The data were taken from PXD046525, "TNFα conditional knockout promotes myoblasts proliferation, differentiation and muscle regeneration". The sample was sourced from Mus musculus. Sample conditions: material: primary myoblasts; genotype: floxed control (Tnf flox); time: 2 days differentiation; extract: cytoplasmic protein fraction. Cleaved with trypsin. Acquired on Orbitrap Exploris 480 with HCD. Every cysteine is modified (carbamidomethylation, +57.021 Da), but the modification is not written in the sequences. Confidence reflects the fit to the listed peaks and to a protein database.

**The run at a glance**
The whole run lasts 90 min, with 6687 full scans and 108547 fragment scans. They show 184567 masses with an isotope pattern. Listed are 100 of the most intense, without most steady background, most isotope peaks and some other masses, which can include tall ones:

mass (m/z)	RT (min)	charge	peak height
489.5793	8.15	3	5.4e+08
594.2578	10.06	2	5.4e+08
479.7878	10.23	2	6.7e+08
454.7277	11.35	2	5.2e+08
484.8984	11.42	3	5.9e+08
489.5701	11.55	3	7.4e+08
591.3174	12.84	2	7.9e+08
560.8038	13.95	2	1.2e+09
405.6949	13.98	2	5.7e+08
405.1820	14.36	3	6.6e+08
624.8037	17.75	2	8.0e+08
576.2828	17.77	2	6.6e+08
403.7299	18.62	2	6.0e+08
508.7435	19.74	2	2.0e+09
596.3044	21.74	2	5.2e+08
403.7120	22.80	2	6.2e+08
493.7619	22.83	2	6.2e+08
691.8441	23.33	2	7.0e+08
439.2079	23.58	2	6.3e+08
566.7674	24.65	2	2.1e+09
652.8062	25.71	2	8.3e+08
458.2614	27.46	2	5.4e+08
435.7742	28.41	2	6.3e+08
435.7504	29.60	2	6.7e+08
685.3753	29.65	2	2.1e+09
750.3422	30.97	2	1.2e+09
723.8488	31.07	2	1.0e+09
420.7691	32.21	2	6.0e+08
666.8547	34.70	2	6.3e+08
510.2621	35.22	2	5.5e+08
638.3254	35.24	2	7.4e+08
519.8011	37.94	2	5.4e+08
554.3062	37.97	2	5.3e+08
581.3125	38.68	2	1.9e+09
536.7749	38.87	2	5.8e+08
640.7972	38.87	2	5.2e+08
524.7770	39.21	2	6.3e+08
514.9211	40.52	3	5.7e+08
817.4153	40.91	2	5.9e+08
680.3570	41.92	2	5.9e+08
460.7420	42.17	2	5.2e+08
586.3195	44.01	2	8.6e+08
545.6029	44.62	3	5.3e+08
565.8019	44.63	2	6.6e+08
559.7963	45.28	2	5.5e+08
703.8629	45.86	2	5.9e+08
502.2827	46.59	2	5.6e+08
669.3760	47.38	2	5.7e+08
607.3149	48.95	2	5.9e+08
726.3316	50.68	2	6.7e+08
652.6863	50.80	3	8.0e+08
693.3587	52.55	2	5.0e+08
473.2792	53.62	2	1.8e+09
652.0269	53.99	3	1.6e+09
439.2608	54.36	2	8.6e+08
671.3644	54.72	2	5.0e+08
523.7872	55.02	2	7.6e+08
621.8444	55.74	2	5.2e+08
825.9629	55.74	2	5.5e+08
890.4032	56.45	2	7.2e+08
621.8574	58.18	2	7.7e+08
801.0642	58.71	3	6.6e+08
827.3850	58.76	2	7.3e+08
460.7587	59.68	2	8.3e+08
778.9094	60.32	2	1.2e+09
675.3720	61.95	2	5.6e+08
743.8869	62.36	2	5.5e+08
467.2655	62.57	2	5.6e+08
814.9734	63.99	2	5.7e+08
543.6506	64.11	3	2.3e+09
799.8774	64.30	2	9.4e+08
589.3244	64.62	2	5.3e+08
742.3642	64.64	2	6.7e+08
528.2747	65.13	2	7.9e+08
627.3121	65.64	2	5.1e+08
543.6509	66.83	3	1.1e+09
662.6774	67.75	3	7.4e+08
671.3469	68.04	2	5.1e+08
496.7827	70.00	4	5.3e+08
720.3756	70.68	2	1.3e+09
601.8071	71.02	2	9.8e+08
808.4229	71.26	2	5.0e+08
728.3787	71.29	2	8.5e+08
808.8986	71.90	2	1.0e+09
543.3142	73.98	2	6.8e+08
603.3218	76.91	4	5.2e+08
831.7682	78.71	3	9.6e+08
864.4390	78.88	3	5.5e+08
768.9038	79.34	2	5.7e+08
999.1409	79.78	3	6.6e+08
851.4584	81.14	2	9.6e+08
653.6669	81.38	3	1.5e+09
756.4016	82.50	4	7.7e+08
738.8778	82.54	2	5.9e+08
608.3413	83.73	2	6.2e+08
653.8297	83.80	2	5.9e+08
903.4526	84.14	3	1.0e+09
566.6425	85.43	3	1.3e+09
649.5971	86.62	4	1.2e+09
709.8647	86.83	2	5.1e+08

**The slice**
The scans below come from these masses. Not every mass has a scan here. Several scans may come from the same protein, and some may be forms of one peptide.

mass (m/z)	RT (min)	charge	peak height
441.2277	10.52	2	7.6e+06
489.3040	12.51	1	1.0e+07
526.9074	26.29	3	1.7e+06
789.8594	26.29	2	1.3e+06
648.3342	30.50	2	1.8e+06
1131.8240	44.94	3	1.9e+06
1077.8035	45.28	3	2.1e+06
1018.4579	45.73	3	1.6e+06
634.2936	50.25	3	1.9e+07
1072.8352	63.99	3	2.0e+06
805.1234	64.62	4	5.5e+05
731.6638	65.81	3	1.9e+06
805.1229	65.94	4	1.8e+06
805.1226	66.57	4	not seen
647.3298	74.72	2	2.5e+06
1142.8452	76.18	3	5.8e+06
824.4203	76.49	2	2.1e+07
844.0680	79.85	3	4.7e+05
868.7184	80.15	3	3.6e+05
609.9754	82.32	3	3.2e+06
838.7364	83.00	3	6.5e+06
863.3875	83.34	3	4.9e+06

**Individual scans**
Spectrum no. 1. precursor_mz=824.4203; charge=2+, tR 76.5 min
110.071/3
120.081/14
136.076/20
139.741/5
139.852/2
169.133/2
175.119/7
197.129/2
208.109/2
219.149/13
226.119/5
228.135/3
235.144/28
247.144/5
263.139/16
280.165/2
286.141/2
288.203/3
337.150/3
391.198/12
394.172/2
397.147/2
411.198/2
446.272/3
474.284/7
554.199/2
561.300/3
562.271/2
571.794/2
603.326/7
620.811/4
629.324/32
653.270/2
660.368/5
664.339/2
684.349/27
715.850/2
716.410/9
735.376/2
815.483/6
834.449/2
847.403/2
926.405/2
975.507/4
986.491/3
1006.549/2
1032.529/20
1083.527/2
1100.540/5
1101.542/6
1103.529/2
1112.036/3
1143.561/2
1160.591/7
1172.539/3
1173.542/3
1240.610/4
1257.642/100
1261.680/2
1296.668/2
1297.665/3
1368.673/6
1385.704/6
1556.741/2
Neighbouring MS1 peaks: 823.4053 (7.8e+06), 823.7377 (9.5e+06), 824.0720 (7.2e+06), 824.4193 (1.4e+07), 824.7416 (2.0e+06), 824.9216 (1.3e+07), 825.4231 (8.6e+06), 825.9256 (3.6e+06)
Peptide: YVQPQGCVLEWIR, high
Protein: Putative phospholipase B-like 2 (Plbd2, Q3TCN2)
Identified fragments: 175.119 is y1, 288.203 is y2, 474.284 is y3, 603.326 is y4, 716.410 is y5, 815.483 is y6, 975.507 is y7, 1032.529 is y8, 1160.591 is y9, 1257.642 is y10, 629.324 is y10++, 1385.704 is y11, 263.139 is b2, 391.198 is b3, 1143.561 is y9-NH3, 571.794 is y9-H2O++, 1240.610 is y10-NH3, 620.811 is y10-NH3++, 1368.673 is y11-NH3, 684.349 is y11-H2O++, 235.144 is a2, 226.119 is int(QP), 228.135 is int(VQ), 411.198 is int(QPQG), 136.076 is immonium Y
Probably mixed in: FVDGLMIHSGDPVNYYVDTAVR (3+, m/z 823.40): 247.144 is b2, 446.272 is y4, 561.300 is y5, 660.368 is y6, 986.491 is y8, 1100.540 is y9, 1172.539 is b11

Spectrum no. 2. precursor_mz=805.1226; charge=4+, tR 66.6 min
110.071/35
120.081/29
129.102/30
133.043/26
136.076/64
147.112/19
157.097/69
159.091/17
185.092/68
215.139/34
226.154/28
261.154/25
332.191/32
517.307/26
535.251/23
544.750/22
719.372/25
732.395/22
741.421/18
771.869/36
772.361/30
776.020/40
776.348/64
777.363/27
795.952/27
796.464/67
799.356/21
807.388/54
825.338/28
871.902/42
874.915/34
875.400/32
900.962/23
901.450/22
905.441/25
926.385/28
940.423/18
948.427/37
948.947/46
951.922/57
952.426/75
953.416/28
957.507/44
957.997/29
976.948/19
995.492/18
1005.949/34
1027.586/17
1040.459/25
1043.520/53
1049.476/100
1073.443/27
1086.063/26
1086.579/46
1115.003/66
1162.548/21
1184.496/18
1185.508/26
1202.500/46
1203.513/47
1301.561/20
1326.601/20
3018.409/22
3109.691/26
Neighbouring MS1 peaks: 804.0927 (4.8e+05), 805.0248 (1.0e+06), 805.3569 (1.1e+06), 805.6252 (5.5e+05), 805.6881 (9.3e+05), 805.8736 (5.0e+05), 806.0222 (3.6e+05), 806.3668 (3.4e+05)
Peptide: YNDFLHDPLSLCEACNPKPNAEN(deam)AISAR, very low; alternatively YNDFLHDPLSLCEACNPKPN(deam)AENAISAR, very low
The site of the modification is ambiguous.
Protein: Putative phospholipase B-like 2 (Plbd2, Q3TCN2), if the peptide is right
Identified fragments, taking the likeliest candidate: 517.307 is y5, 1043.520 is y10, 771.869 is y14++, 807.388 is y15++, 871.902 is y16++, 951.922 is y17++, 1185.508 is b10-NH3, 110.071 is immonium H, 120.081 is immonium F, 133.043 is immonium C(cam), 136.076 is immonium Y, 952.426 is y17++ isotope

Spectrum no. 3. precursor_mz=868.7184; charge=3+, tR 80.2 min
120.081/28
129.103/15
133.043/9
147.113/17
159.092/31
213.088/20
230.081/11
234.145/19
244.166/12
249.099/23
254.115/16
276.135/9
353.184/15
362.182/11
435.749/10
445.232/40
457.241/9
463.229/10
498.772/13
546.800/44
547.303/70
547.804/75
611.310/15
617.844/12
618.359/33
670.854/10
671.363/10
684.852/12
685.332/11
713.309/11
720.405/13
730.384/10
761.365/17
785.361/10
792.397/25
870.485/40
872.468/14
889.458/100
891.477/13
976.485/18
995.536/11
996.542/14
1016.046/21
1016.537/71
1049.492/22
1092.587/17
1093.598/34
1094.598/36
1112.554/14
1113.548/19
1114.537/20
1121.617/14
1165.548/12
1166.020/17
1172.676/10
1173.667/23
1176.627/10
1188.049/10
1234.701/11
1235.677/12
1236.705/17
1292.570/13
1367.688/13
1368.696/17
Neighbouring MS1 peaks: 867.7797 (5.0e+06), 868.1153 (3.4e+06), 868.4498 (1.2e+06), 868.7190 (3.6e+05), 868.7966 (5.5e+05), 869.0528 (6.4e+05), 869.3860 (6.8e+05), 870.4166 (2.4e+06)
Peptide: YM(ox)SMLAASGPTWDQCPPFQWSK, low; alternatively YMSM(ox)LAASGPTWDQCPPFQWSK, low
The site of the modification is ambiguous.
Protein: Putative phospholipase B-like 2 (Plbd2, Q3TCN2)
Identified fragments, taking the likeliest candidate: 147.113 is y1, 234.145 is y2, 792.397 is y6, 889.458 is y7, 445.232 is y7++, 1049.492 is y8, 1292.570 is y10, 713.309 is b6, 129.103 is y1-H2O, 120.081 is immonium F, 133.043 is immonium C(cam), 159.092 is immonium W

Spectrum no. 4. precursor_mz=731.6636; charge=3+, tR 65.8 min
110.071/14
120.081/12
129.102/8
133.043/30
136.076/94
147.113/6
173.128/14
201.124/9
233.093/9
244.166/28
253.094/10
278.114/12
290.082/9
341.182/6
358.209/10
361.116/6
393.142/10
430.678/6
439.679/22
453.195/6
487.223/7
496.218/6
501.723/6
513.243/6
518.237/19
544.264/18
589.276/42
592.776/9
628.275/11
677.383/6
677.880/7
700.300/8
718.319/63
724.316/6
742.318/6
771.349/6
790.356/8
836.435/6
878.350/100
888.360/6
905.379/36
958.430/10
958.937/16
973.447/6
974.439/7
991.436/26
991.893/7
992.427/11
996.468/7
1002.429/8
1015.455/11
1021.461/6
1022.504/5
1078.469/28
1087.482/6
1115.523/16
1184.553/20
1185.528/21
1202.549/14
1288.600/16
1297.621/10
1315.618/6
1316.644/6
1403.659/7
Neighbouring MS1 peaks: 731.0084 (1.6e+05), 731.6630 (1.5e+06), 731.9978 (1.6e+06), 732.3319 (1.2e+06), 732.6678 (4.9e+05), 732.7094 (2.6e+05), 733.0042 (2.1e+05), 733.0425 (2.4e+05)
Peptide: YNDFLHDPLSLCEACNPK, high
Protein: Putative phospholipase B-like 2 (Plbd2, Q3TCN2)
Identified fragments: 147.113 is y1, 244.166 is y2, 358.209 is y3, 518.237 is y4, 589.276 is y5, 718.319 is y6, 878.350 is y7, 439.679 is y7++, 991.436 is y8, 496.218 is y8++, 1078.469 is y9, 1288.600 is y11, 958.430 is y16++, 1015.455 is y17++, 278.114 is b2, 393.142 is b3, 790.356 is b6, 905.379 is b7, 453.195 is b7++, 1002.429 is b8, 501.723 is b8++, 1115.523 is b9, 1202.549 is b10, 1315.618 is b11, 129.102 is y1-H2O, 341.182 is y3-NH3, 700.300 is y6-H2O, 430.678 is y7-H2O++, 487.223 is y8-H2O++, 888.360 is b7-NH3, 1184.553 is b10-H2O, 1185.528 is b10-NH3, 592.776 is b10-H2O++, 1297.621 is b11-H2O, 974.439 is a8, 173.128 is int(LS-CO), 201.124 is int(LS), 253.094 is int(HD), 290.082 is int(CE), 361.116 is int(CEA), 513.243 is int(DFLH), 110.071 is immonium H, 120.081 is immonium F, 133.043 is immonium C(cam), 136.076 is immonium Y, 958.937 is y16++ isotope

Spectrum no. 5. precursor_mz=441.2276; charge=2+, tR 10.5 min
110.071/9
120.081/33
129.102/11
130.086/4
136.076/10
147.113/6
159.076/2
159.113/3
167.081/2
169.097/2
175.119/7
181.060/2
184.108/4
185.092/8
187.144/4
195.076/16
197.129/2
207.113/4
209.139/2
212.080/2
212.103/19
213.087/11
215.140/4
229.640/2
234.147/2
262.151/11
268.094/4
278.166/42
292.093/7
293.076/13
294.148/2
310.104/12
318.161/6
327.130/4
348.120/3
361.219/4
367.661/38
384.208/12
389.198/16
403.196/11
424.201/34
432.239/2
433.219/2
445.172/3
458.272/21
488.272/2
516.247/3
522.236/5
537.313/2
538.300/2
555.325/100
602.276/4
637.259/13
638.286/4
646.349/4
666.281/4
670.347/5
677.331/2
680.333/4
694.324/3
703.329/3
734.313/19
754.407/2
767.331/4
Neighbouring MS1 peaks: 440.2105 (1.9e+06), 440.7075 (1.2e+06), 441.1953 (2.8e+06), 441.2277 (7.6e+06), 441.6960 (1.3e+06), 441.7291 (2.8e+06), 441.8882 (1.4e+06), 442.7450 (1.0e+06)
Peptide: NPDPPVSR, high
Protein: Putative phospholipase B-like 2 (Plbd2, Q3TCN2)
Identified fragments: 175.119 is y1, 262.151 is y2, 361.219 is y3, 458.272 is y4, 229.640 is y4++, 555.325 is y5, 278.166 is y5++, 670.347 is y6, 384.208 is y7++, 212.103 is b2, 327.130 is b3, 537.313 is y5-H2O, 538.300 is y5-NH3, 195.076 is b2-NH3, 310.104 is b3-NH3, 184.108 is a2, 185.092 is int(PD-CO), 197.129 is int(PV), 213.087 is int(PD)

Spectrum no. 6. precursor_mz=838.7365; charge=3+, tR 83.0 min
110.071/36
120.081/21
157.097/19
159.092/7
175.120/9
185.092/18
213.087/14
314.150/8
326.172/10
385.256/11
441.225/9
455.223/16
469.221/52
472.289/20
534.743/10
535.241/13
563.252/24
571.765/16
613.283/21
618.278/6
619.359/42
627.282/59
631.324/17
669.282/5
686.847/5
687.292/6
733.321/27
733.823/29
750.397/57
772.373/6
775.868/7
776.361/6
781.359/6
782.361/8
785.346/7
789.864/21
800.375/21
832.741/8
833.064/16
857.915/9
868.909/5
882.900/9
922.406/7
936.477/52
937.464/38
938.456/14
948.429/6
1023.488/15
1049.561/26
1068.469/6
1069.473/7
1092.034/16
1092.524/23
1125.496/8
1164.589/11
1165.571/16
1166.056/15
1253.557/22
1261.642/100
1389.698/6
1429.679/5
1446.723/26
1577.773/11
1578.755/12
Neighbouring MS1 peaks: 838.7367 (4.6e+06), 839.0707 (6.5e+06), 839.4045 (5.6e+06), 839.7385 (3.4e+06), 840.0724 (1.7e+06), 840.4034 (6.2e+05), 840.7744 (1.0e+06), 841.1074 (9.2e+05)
Peptide: SPFHSMLHMGQPDLWMFSPIR, high
Protein: Putative phospholipase B-like 2 (Plbd2, Q3TCN2)
Identified fragments: 175.120 is y1, 385.256 is y3, 472.289 is y4, 619.359 is y5, 750.397 is y6, 936.477 is y7, 1049.561 is y8, 1164.589 is y9, 1261.642 is y10, 631.324 is y10++, 1389.698 is y11, 1446.723 is y12, 1577.773 is y13, 857.915 is y14++, 1023.488 is y17++, 185.092 is b2, 469.221 is b4, 687.292 is b6, 800.375 is b7, 1068.469 is b9, 534.743 is b9++, 1125.496 is b10, 563.252 is b10++, 1253.557 is b11, 627.282 is b11++, 733.321 is b13++, 789.864 is b14++, 882.900 is b15++, 948.429 is b16++, 686.847 is y11-NH3++, 314.150 is b3-H2O, 669.282 is b6-H2O, 782.361 is b7-H2O, 618.278 is b11-H2O++, 781.359 is b14-NH3++, 157.097 is a2, 441.225 is a4, 833.064 is parent-NH3+++, 213.087 is int(PD), 326.172 is int(PDL), 110.071 is immonium H, 120.081 is immonium F, 159.092 is immonium W, 535.241 is b9++ isotope, 733.823 is b13++ isotope, 1069.473 is b9 isotope

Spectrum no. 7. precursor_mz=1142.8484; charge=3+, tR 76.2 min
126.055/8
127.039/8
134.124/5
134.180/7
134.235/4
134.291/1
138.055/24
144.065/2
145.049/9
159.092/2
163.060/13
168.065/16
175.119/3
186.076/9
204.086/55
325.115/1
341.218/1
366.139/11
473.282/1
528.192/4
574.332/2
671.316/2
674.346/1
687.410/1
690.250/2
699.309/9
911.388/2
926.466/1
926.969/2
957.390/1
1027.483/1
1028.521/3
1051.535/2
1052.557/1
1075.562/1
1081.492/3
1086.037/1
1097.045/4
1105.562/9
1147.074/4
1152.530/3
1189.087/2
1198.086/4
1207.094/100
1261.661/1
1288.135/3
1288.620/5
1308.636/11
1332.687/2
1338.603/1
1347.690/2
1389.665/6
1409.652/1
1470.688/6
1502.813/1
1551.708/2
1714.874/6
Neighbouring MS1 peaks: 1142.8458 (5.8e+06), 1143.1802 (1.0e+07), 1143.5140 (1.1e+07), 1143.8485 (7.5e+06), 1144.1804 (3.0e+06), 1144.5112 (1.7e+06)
Peptide: LEDGFHPDAVAWAN(HexNAc2Hex5)LTNAIR, fairly high
Protein: Putative phospholipase B-like 2 (Plbd2, Q3TCN2)
Identified fragments: 175.119 is y1, 473.282 is y4, 574.332 is y5, 687.410 is y6, 926.969 is y17++, 699.309 is b6, 911.388 is b8, 1081.492 is b10, 1152.530 is b11, 1338.603 is b12, 1409.652 is b13, 671.316 is a6, 138.055 is HexNAc fragment, 144.065 is HexNAc fragment, 168.065 is HexNAc-2H2O, 186.076 is HexNAc-H2O, 204.086 is HexNAc, 366.139 is HexHexNAc, 528.192 is Hex2HexNAc, 1105.562 is Y0++, 1207.094 is Y1++, 1308.636 is Y2++, 1389.665 is Y3++, 1470.688 is Y4++, 1551.708 is Y5++, 159.092 is immonium W

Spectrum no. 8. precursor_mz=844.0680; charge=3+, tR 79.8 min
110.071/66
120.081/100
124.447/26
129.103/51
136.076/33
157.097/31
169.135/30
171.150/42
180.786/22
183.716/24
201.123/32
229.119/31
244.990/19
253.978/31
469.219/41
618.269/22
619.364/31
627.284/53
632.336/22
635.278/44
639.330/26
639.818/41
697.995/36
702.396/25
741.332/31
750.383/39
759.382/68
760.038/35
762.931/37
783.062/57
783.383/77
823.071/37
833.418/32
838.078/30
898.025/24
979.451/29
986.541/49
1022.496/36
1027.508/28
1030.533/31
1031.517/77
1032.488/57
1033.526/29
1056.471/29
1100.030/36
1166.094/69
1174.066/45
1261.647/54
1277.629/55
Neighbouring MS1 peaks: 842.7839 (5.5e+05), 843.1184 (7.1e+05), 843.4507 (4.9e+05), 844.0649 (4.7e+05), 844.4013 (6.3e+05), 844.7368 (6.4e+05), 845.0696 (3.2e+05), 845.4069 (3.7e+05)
Peptide: SPFHSMLHMGQPDLWM(ox)FSPIR, low; alternatively SPFHSMLHM(ox)GQPDLWMFSPIR, very low; alternatively SPFHSM(ox)LHMGQPDLWMFSPIR, very low
The site of the modification is ambiguous.
Protein: Putative phospholipase B-like 2 (Plbd2, Q3TCN2), if the peptide is right
Identified fragments, taking the likeliest candidate: 619.364 is y5, 1277.629 is y10, 639.330 is y10++, 1031.517 is y17++, 1100.030 is y18++, 469.219 is b4, 627.284 is b11++, 702.396 is y6-CH4SO, 979.451 is y16-NH3++, 1022.496 is y17-H2O++, 618.269 is b11-H2O++, 157.097 is a2, 838.078 is parent-H2O+++, 110.071 is immonium H, 120.081 is immonium F

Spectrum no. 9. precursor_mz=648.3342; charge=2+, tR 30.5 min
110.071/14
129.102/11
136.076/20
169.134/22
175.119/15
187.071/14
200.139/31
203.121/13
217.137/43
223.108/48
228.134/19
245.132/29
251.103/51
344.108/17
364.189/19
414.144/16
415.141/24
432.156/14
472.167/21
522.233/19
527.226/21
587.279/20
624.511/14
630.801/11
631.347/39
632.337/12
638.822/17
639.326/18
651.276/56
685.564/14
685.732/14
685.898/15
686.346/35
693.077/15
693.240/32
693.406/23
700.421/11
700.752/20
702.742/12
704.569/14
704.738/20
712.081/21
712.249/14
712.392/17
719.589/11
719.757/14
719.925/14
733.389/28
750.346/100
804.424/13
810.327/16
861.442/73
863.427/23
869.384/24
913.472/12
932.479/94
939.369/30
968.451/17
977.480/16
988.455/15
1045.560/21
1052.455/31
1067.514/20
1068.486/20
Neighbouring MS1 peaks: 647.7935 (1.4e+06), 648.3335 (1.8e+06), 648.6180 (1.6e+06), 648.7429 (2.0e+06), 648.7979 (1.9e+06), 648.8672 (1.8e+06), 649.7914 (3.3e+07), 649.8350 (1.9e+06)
Peptide: SYIAGATSLQER, high
Protein: Major facilitator superfamily domain-containing protein 8 (Mfsd8, Q8BH31)
Identified fragments: 175.119 is y1, 632.337 is y5, 733.389 is y6, 804.424 is y7, 861.442 is y8, 932.479 is y9, 1045.560 is y10, 251.103 is b2, 364.189 is b3, 223.108 is a2, 639.326 is parent-H2O++, 136.076 is immonium Y
Probably mixed in: EGMNIVEAM(ox)ER (2+, m/z 647.79): 187.071 is b2, 432.156 is b4, 522.233 is y4, 651.276 is y5, 750.346 is y6, 863.427 is y7

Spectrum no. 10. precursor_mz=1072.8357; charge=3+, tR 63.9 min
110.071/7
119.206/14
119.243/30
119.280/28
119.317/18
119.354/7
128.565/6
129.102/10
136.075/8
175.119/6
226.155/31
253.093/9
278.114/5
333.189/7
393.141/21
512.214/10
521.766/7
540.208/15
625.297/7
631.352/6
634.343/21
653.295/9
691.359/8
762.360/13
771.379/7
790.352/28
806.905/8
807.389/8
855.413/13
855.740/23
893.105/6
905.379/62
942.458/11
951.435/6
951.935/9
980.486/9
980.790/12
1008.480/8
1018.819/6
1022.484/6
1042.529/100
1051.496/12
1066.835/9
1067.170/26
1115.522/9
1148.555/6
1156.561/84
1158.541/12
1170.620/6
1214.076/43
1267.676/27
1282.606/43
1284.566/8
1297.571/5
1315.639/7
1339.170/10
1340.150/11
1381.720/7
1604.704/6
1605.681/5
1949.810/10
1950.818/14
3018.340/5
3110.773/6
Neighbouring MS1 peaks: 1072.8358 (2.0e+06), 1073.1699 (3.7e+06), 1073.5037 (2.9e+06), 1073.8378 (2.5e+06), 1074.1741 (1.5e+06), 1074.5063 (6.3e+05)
Relative to scan 4, the neutral mass is about 1023.52 Da heavier. The peaks in common include that scan's b2, b3, b6, b7, b9 and b11. Shifted by that mass, divided by the ion's charge: that scan's y1 to 1170.620 (y11 here), y2 to 1267.676 (y12 here), y3 to 1381.720 (y13 here), y7++ to 951.435 (y17++ here).
Peptide: YNDFLHDPLSLCEACNPKPNAENAISAR, high
Protein: Putative phospholipase B-like 2 (Plbd2, Q3TCN2)
Identified fragments: 175.119 is y1, 333.189 is y3, 631.352 is y6, 1042.529 is y10, 521.766 is y10++, 1170.620 is y11, 1267.676 is y12, 634.343 is y12++, 1381.720 is y13, 691.359 is y13++, 771.379 is y14++, 806.905 is y15++, 951.435 is y17++, 1051.496 is y19++, 1156.561 is y21++, 1214.076 is y22++, 1282.606 is y23++, 278.114 is b2, 393.141 is b3, 540.208 is b4, 653.295 is b5, 790.352 is b6, 905.379 is b7, 1115.522 is b9, 1315.639 is b11, 1604.704 is b13, 1949.810 is b16, 1284.566 is b22-H2O++, 512.214 is a4, 625.297 is a5, 762.360 is a6, 1066.835 is parent-H2O+++, 1067.170 is parent-NH3+++, 226.155 is int(PK), 253.093 is int(HD), 110.071 is immonium H, 136.075 is immonium Y, 951.935 is y17++ isotope, 1950.818 is b16 isotope

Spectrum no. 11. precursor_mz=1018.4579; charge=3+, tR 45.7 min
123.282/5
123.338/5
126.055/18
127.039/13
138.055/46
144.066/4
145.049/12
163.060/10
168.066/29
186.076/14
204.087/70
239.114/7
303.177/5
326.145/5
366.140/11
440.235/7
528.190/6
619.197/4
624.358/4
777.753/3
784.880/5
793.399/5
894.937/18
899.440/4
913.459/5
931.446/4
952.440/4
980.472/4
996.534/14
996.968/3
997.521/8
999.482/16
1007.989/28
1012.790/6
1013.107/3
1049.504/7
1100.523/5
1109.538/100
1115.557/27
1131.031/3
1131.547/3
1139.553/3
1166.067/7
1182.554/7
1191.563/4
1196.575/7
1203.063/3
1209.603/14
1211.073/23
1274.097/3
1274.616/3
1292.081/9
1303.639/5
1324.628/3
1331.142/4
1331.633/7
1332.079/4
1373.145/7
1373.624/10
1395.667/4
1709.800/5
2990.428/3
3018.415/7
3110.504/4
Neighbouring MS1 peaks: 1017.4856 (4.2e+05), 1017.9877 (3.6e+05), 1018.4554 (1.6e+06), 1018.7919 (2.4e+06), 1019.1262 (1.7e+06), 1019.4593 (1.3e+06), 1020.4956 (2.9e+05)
Peptide: SDLNPAN(HexNAc2Hex3Fuc1)GSYPFQALHQR, fairly high
Protein: Putative phospholipase B-like 2 (Plbd2, Q3TCN2)
Identified fragments: 303.177 is y2, 440.235 is y3, 624.358 is y5, 996.534 is y8, 1303.639 is y11, 793.399 is y14++, 784.880 is y14-NH3++, 1373.624 is b13-H2O, 138.055 is HexNAc fragment, 144.066 is HexNAc fragment, 168.066 is HexNAc-2H2O, 186.076 is HexNAc-H2O, 204.087 is HexNAc, 366.140 is HexHexNAc, 528.190 is Hex2HexNAc, 1007.989 is Y0++, 1109.538 is Y1++, 1182.554 is Y1+Fuc++, 1211.073 is Y2++, 1292.081 is Y3++

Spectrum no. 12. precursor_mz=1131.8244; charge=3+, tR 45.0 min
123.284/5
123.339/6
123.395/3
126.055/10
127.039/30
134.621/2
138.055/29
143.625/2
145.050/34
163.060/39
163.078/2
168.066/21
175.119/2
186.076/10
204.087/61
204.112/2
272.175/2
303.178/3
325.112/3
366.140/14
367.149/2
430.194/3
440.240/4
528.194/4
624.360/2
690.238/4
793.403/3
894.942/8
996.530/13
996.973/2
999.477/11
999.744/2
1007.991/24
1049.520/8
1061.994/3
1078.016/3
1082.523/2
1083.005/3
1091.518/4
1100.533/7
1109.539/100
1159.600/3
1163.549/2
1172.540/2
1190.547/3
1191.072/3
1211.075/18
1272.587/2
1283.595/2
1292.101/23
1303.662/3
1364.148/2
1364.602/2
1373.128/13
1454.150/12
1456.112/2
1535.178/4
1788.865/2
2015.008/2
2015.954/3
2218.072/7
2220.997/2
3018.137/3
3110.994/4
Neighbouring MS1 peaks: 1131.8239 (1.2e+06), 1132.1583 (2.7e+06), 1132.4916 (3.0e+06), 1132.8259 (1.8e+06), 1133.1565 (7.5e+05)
Peptide: SDLNPAN(HexNAc2Hex6)GSYPFQALHQR, fairly high
Protein: Putative phospholipase B-like 2 (Plbd2, Q3TCN2)
Identified fragments: 175.119 is y1, 303.178 is y2, 440.240 is y3, 624.360 is y5, 996.530 is y8, 1159.600 is y9, 1303.662 is y11, 793.403 is y14++, 430.194 is b4, 138.055 is HexNAc fragment, 168.066 is HexNAc-2H2O, 186.076 is HexNAc-H2O, 204.087 is HexNAc, 366.140 is HexHexNAc, 528.194 is Hex2HexNAc, 1007.991 is Y0++, 1109.539 is Y1++, 1211.075 is Y2++, 1292.101 is Y3++, 1373.128 is Y4++, 1454.150 is Y5++, 2015.008 is Y0, 2218.072 is Y1

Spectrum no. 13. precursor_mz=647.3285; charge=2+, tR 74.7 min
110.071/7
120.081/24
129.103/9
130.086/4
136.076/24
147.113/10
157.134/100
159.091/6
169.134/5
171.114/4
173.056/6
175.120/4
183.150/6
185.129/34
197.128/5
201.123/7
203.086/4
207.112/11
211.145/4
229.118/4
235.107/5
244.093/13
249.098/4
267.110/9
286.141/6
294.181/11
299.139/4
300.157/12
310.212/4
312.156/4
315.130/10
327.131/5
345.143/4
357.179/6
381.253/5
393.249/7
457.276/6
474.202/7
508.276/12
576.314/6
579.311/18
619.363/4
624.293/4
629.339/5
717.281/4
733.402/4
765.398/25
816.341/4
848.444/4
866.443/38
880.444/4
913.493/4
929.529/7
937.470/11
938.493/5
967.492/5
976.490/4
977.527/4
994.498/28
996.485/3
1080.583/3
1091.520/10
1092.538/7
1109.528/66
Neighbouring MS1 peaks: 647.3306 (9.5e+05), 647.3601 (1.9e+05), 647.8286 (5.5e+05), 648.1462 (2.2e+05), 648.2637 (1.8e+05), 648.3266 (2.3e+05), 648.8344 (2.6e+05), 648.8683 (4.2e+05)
Peptide: ALDGATWADVFK, high
Protein: Putative phospholipase B-like 2 (Plbd2, Q3TCN2)
Identified fragments: 147.113 is y1, 294.181 is y2, 393.249 is y3, 508.276 is y4, 579.311 is y5, 765.398 is y6, 866.443 is y7, 937.470 is y8, 994.498 is y9, 1109.528 is y10, 185.129 is b2, 300.157 is b3, 357.179 is b4, 129.103 is y1-H2O, 130.086 is y1-NH3, 976.490 is y9-H2O, 1091.520 is y10-H2O, 157.134 is a2, 173.056 is int(DG), 201.123 is int(LD-CO), 229.118 is int(LD), 244.093 is int(DGA), 286.141 is int(LDG), 345.143 is int(DGAT), 474.202 is int(TWAD), 120.081 is immonium F, 159.091 is immonium W

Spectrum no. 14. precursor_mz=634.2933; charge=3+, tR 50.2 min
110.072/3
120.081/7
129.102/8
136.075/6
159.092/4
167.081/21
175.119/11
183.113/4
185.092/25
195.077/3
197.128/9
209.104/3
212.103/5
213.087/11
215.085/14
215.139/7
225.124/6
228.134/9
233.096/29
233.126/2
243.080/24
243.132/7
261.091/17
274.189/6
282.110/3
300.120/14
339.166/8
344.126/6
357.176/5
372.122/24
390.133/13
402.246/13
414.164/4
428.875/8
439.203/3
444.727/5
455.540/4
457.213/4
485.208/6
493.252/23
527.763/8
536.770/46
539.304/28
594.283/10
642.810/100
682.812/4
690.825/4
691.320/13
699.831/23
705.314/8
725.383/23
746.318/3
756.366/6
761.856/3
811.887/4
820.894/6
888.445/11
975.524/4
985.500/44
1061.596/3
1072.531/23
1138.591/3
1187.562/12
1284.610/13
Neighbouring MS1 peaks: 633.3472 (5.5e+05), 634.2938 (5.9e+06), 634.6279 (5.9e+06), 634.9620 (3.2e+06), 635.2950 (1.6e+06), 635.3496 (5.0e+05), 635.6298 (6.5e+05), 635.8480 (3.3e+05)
Peptide: EMELNPDSPYWHQVR, high
Protein: Putative phospholipase B-like 2 (Plbd2, Q3TCN2)
Identified fragments: 175.119 is y1, 274.189 is y2, 402.246 is y3, 539.304 is y4, 725.383 is y5, 888.445 is y6, 444.727 is y6++, 985.500 is y7, 493.252 is y7++, 1072.531 is y8, 536.770 is y8++, 1187.562 is y9, 594.283 is y9++, 1284.610 is y10, 642.810 is y10++, 699.831 is y11++, 756.366 is y12++, 820.894 is y13++, 261.091 is b2, 390.133 is b3, 527.763 is y8-H2O++, 690.825 is y11-H2O++, 691.320 is y11-NH3++, 811.887 is y13-H2O++, 243.080 is b2-H2O, 372.122 is b3-H2O, 485.208 is b4-H2O, 233.096 is a2, 167.081 is int(SP-H2O), 185.092 is int(SP), 212.103 is int(NP), 213.087 is int(PD), 215.139 is int(EL-CO), 225.124 is int(EL-H2O), 228.134 is int(LN), 243.132 is int(EL), 282.110 is int(PDS-H2O), 300.120 is int(PDS), 339.166 is int(ELN-H2O), 357.176 is int(ELN), 414.164 is int(NPDS), 746.318 is int(PDSPYW), 110.072 is immonium H, 136.075 is immonium Y, 159.092 is immonium W

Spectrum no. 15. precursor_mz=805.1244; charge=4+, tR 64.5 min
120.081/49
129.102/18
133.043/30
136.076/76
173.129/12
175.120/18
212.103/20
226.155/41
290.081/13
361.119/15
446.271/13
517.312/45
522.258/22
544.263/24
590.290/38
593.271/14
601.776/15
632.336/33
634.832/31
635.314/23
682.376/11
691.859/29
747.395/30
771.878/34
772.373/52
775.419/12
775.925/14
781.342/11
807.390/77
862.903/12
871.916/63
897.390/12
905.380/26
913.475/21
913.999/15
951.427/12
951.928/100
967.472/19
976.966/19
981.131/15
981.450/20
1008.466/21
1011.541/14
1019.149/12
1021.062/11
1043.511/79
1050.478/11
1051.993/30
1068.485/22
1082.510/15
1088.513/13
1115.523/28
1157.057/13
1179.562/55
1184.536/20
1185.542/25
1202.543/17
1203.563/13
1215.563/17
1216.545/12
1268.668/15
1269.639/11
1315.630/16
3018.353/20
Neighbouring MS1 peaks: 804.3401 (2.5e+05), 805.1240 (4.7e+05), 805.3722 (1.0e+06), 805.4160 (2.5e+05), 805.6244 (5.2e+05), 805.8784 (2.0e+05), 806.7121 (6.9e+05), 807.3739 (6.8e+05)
Relative to scan 10, the neutral mass is about 0.98 Da heavier. The peaks in common include that scan's b7, b9, b11 and y1. Moved by the same mass, divided by the ion's charge: that scan's y6 to 632.336, y10 to 1043.511, y10++ to 522.258, y12 to 1268.668, y12++ to 634.832.
Peptide: YNDFLHDPLSLCEACNPKPNAEN(deam)AISAR, high
Protein: Putative phospholipase B-like 2 (Plbd2, Q3TCN2)
Identified fragments: 175.120 is y1, 446.271 is y4, 517.312 is y5, 632.336 is y6, 1043.511 is y10, 522.258 is y10++, 1268.668 is y12, 634.832 is y12++, 691.859 is y13++, 771.878 is y14++, 807.390 is y15++, 871.916 is y16++, 951.928 is y17++, 1008.466 is y18++, 1051.993 is y19++, 1157.057 is y21++, 905.380 is b7, 1115.523 is b9, 1202.543 is b10, 601.776 is b10++, 1315.630 is b11, 862.903 is y16-H2O++, 1184.536 is b10-H2O, 1185.542 is b10-NH3, 593.271 is b10-NH3++, 212.103 is int(NP), 226.155 is int(PK), 290.081 is int(CE), 361.119 is int(CEA), 120.081 is immonium F, 133.043 is immonium C(cam), 136.076 is immonium Y, 772.373 is y14++ isotope

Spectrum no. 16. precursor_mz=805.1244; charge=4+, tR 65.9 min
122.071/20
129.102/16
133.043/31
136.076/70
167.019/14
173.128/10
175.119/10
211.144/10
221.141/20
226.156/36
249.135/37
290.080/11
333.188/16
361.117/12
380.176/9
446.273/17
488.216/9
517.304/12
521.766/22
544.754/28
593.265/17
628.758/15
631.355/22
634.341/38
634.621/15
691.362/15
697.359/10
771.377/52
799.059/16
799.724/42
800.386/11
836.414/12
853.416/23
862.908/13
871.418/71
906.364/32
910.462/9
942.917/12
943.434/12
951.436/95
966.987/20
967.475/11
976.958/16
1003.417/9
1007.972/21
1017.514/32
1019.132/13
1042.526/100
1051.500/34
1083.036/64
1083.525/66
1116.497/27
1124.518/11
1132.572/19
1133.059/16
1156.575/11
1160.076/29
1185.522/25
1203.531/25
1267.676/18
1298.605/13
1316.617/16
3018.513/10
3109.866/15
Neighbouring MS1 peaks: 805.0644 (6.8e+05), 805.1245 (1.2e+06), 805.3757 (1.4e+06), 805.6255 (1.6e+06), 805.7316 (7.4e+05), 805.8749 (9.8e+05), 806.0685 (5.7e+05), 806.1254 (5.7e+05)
The same precursor as scan 15. A modification may sit on another residue here, which would move the fragments between the two sites. Shared peaks include that scan's y1, y4 and y5.
Peptide: YN(deam)DFLHDPLSLCEACNPKPNAENAISAR, fairly high
Protein: Putative phospholipase B-like 2 (Plbd2, Q3TCN2)
Identified fragments: 175.119 is y1, 333.188 is y3, 446.273 is y4, 517.304 is y5, 631.355 is y6, 1042.526 is y10, 521.766 is y10++, 1267.676 is y12, 634.341 is y12++, 691.362 is y13++, 771.377 is y14++, 871.418 is y16++, 951.436 is y17++, 634.621 is y17+++, 1007.972 is y18++, 1051.500 is y19++, 906.364 is b7, 1003.417 is b8, 1116.497 is b9, 1203.531 is b10, 1316.617 is b11, 862.908 is y16-NH3++, 942.917 is y17-NH3++, 1185.522 is b10-H2O, 593.265 is b10-H2O++, 1298.605 is b11-H2O, 211.144 is int(PL), 226.156 is int(PK), 290.080 is int(CE), 361.117 is int(CEA), 133.043 is immonium C(cam), 136.076 is immonium Y

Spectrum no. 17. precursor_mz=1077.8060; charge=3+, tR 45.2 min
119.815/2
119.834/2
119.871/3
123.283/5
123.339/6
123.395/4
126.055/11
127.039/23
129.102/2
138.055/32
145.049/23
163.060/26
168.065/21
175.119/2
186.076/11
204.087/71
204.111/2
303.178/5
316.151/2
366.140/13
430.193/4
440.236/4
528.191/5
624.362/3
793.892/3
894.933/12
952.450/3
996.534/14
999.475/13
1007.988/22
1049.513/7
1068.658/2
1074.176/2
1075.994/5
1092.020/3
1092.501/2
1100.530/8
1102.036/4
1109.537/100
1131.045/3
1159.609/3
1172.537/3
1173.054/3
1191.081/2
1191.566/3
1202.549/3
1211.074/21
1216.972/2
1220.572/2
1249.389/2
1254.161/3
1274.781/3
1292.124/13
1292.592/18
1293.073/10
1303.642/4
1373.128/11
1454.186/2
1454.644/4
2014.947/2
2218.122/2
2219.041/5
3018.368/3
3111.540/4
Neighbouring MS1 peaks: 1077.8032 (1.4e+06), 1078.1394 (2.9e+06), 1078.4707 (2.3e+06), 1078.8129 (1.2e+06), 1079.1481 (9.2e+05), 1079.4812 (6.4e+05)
Peptide: SDLNPAN(HexNAc2Hex5)GSYPFQALHQR, fairly high
Protein: Putative phospholipase B-like 2 (Plbd2, Q3TCN2)
Identified fragments: 175.119 is y1, 303.178 is y2, 440.236 is y3, 624.362 is y5, 996.534 is y8, 1159.609 is y9, 1303.642 is y11, 316.151 is b3, 430.193 is b4, 138.055 is HexNAc fragment, 168.065 is HexNAc-2H2O, 186.076 is HexNAc-H2O, 204.087 is HexNAc, 366.140 is HexHexNAc, 528.191 is Hex2HexNAc, 1007.988 is Y0++, 1109.537 is Y1++, 1211.074 is Y2++, 1373.128 is Y4++, 2014.947 is Y0

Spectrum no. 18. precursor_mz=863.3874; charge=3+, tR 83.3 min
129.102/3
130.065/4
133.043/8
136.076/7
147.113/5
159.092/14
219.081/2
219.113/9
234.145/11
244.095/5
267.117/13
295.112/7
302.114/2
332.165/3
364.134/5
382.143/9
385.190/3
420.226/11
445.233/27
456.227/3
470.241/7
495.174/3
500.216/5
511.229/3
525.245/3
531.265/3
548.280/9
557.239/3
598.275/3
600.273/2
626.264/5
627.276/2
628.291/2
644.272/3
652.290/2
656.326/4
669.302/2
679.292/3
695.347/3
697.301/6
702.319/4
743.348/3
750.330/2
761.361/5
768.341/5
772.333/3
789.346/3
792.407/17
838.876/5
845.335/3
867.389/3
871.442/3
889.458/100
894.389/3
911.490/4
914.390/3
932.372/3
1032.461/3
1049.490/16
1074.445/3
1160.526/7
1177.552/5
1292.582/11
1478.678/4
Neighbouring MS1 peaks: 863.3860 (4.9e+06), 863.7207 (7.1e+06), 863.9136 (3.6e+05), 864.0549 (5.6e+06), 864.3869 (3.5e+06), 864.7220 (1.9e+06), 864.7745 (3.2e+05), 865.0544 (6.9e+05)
Peptide: YMSMLAASGPTWDQCPPFQWSK, high
Protein: Putative phospholipase B-like 2 (Plbd2, Q3TCN2)
Identified fragments: 147.113 is y1, 234.145 is y2, 420.226 is y3, 548.280 is y4, 695.347 is y5, 792.407 is y6, 889.458 is y7, 445.233 is y7++, 1049.490 is y8, 525.245 is y8++, 1177.552 is y9, 1292.582 is y10, 1478.678 is y11, 838.876 is y13++, 867.389 is y14++, 295.112 is b2, 382.143 is b3, 626.264 is b5, 697.301 is b6, 768.341 is b7, 129.102 is y1-H2O, 531.265 is y4-NH3, 871.442 is y7-H2O, 1032.461 is y8-NH3, 1160.526 is y9-NH3, 364.134 is b3-H2O, 495.174 is b4-H2O, 679.292 is b6-H2O, 750.330 is b7-H2O, 894.389 is b9-H2O, 267.117 is a2, 598.275 is a5, 219.081 is int(MS), 244.095 is int(DQ), 302.114 is int(WD), 332.165 is int(SML), 385.190 is int(PTW), 470.241 is int(PPFQ), 500.216 is int(PTWD), 743.348 is int(PPFQWS), 133.043 is immonium C(cam), 136.076 is immonium Y, 159.092 is immonium W

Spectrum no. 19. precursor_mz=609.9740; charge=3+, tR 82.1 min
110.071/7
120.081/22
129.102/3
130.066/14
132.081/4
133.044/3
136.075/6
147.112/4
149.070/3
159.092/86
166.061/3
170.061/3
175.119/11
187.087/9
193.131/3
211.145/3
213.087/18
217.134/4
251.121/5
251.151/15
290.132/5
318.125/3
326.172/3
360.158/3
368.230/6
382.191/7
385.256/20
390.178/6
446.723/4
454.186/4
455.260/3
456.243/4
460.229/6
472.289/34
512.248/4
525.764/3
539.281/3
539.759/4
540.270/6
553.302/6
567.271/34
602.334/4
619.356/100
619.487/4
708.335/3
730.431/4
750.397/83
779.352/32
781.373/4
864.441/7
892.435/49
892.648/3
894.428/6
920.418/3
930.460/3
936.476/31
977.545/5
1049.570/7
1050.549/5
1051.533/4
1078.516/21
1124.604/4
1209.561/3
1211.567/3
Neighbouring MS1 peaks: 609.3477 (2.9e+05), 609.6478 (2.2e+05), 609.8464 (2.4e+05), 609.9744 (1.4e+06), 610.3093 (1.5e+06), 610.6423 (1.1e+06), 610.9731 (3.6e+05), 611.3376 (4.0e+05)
Against scan 6, this peptide measures about 686.29 Da lighter. Shared peaks include scan 6's y1, y3, y4, y5, y6, y7 and y8. Shifted by that mass, divided by the ion's charge: that scan's b9 to 382.191 (b3 here), b11 to 567.271 (b5 here), b13++ to 390.178 (b7++ here), b14++ to 446.723 (b8++ here), b15++ to 539.759 (b9++ here).
Peptide: LHMGQPDLWMFSPIR, high
Protein: Putative phospholipase B-like 2 (Plbd2, Q3TCN2)
Identified fragments: 175.119 is y1, 385.256 is y3, 193.131 is y3++, 472.289 is y4, 619.356 is y5, 750.397 is y6, 936.476 is y7, 1049.570 is y8, 251.151 is b2, 382.191 is b3, 567.271 is b5, 779.352 is b7, 390.178 is b7++, 892.435 is b8, 446.723 is b8++, 1078.516 is b9, 539.759 is b9++, 1209.561 is b10, 368.230 is y3-NH3, 455.260 is y4-NH3, 602.334 is y5-NH3, 460.229 is y7-NH3++, 864.441 is a8, 211.145 is int(PI), 213.087 is int(PD), 290.132 is int(WM-CO), 318.125 is int(WM), 326.172 is int(PDL), 454.186 is int(HMGQ), 512.248 is int(PDLW), 110.071 is immonium H, 120.081 is immonium F, 159.092 is immonium W

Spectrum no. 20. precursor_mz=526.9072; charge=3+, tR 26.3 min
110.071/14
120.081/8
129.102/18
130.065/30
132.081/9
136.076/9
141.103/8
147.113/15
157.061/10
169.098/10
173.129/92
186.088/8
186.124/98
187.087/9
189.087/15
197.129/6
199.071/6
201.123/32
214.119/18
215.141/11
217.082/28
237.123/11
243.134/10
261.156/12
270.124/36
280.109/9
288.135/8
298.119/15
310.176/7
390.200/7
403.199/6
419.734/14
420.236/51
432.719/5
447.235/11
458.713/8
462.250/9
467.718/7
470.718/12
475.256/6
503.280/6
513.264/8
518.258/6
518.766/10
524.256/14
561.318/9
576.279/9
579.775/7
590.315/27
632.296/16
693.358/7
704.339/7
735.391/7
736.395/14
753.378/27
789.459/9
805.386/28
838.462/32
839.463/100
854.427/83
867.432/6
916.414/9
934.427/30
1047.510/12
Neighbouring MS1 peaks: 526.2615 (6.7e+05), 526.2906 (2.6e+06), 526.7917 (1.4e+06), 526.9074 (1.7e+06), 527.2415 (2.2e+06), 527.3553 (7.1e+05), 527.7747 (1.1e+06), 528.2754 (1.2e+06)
Peptide: EWSEIETQEHYK, high
Protein: Major facilitator superfamily domain-containing protein 8 (Mfsd8, Q8BH31)
Identified fragments: 147.113 is y1, 310.176 is y2, 447.235 is y3, 576.279 is y4, 704.339 is y5, 805.386 is y6, 403.199 is y6++, 934.427 is y7, 467.718 is y7++, 1047.510 is y8, 524.256 is y8++, 632.296 is y10++, 129.102 is y1-H2O, 916.414 is y7-H2O, 458.713 is y7-H2O++, 579.775 is y9-H2O++, 298.119 is b2-H2O, 288.135 is a2, 110.071 is immonium H, 136.076 is immonium Y
Probably mixed in: SITYSLENK (2+, m/z 527.78): 201.123 is b2, 261.156 is y2, 390.200 is y3, 503.280 is y4, 590.315 is y5, 753.378 is y6, 854.427 is y7

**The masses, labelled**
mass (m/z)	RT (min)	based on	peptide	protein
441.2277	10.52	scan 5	NPDPPVSR	Plbd2
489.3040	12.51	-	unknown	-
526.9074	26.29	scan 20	EWSEIETQEHYK	Mfsd8
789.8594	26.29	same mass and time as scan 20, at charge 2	EWSEIETQEHYK	Mfsd8
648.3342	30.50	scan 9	SYIAGATSLQER	Mfsd8
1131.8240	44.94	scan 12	SDLNPAN(HexNAc2Hex6)GSYPFQALHQR	Plbd2
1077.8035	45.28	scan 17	SDLNPAN(HexNAc2Hex5)GSYPFQALHQR	Plbd2
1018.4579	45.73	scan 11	SDLNPAN(HexNAc2Hex3Fuc1)GSYPFQALHQR	Plbd2
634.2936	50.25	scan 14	EMELNPDSPYWHQVR	Plbd2
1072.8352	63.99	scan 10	YNDFLHDPLSLCEACNPKPNAENAISAR	Plbd2
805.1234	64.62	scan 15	YNDFLHDPLSLCEACNPKPNAEN(deam)AISAR	Plbd2
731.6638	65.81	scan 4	YNDFLHDPLSLCEACNPK	Plbd2
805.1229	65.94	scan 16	YN(deam)DFLHDPLSLCEACNPKPNAENAISAR	Plbd2
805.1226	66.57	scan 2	YNDFLHDPLSLCEACNPKPNAEN(deam)AISAR (only a guess)	Plbd2, if the peptide is right
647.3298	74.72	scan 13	ALDGATWADVFK	Plbd2
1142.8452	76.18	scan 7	LEDGFHPDAVAWAN(HexNAc2Hex5)LTNAIR	Plbd2
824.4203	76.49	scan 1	YVQPQGCVLEWIR	Plbd2
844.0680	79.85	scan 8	SPFHSMLHMGQPDLWM(ox)FSPIR (only a guess)	Plbd2, if the peptide is right
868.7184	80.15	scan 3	YM(ox)SMLAASGPTWDQCPPFQWSK (site uncertain)	Plbd2
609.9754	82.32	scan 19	LHMGQPDLWMFSPIR	Plbd2
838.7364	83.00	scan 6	SPFHSMLHMGQPDLWMFSPIR	Plbd2
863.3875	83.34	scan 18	YMSMLAASGPTWDQCPPFQWSK	Plbd2

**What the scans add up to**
- Scans 1, 3, 4, 5, 6, 7, 10, 11, 12, 13, 14, 15, 16, 17, 18 and 19: 11 peptides of Putative phospholipase B-like 2 (Plbd2, Q3TCN2). These scans cover residues 58-65, 80-99, 174-188, 341-353, 361-372, 486-531 and 548-590 of its 594 residues. Scans 2 and 8 may belong here too.
- Scans 9 and 20: 2 peptides of Major facilitator superfamily domain-containing protein 8 (Mfsd8, Q8BH31). These scans cover residues 23-34 and 155-166 of its 519 residues.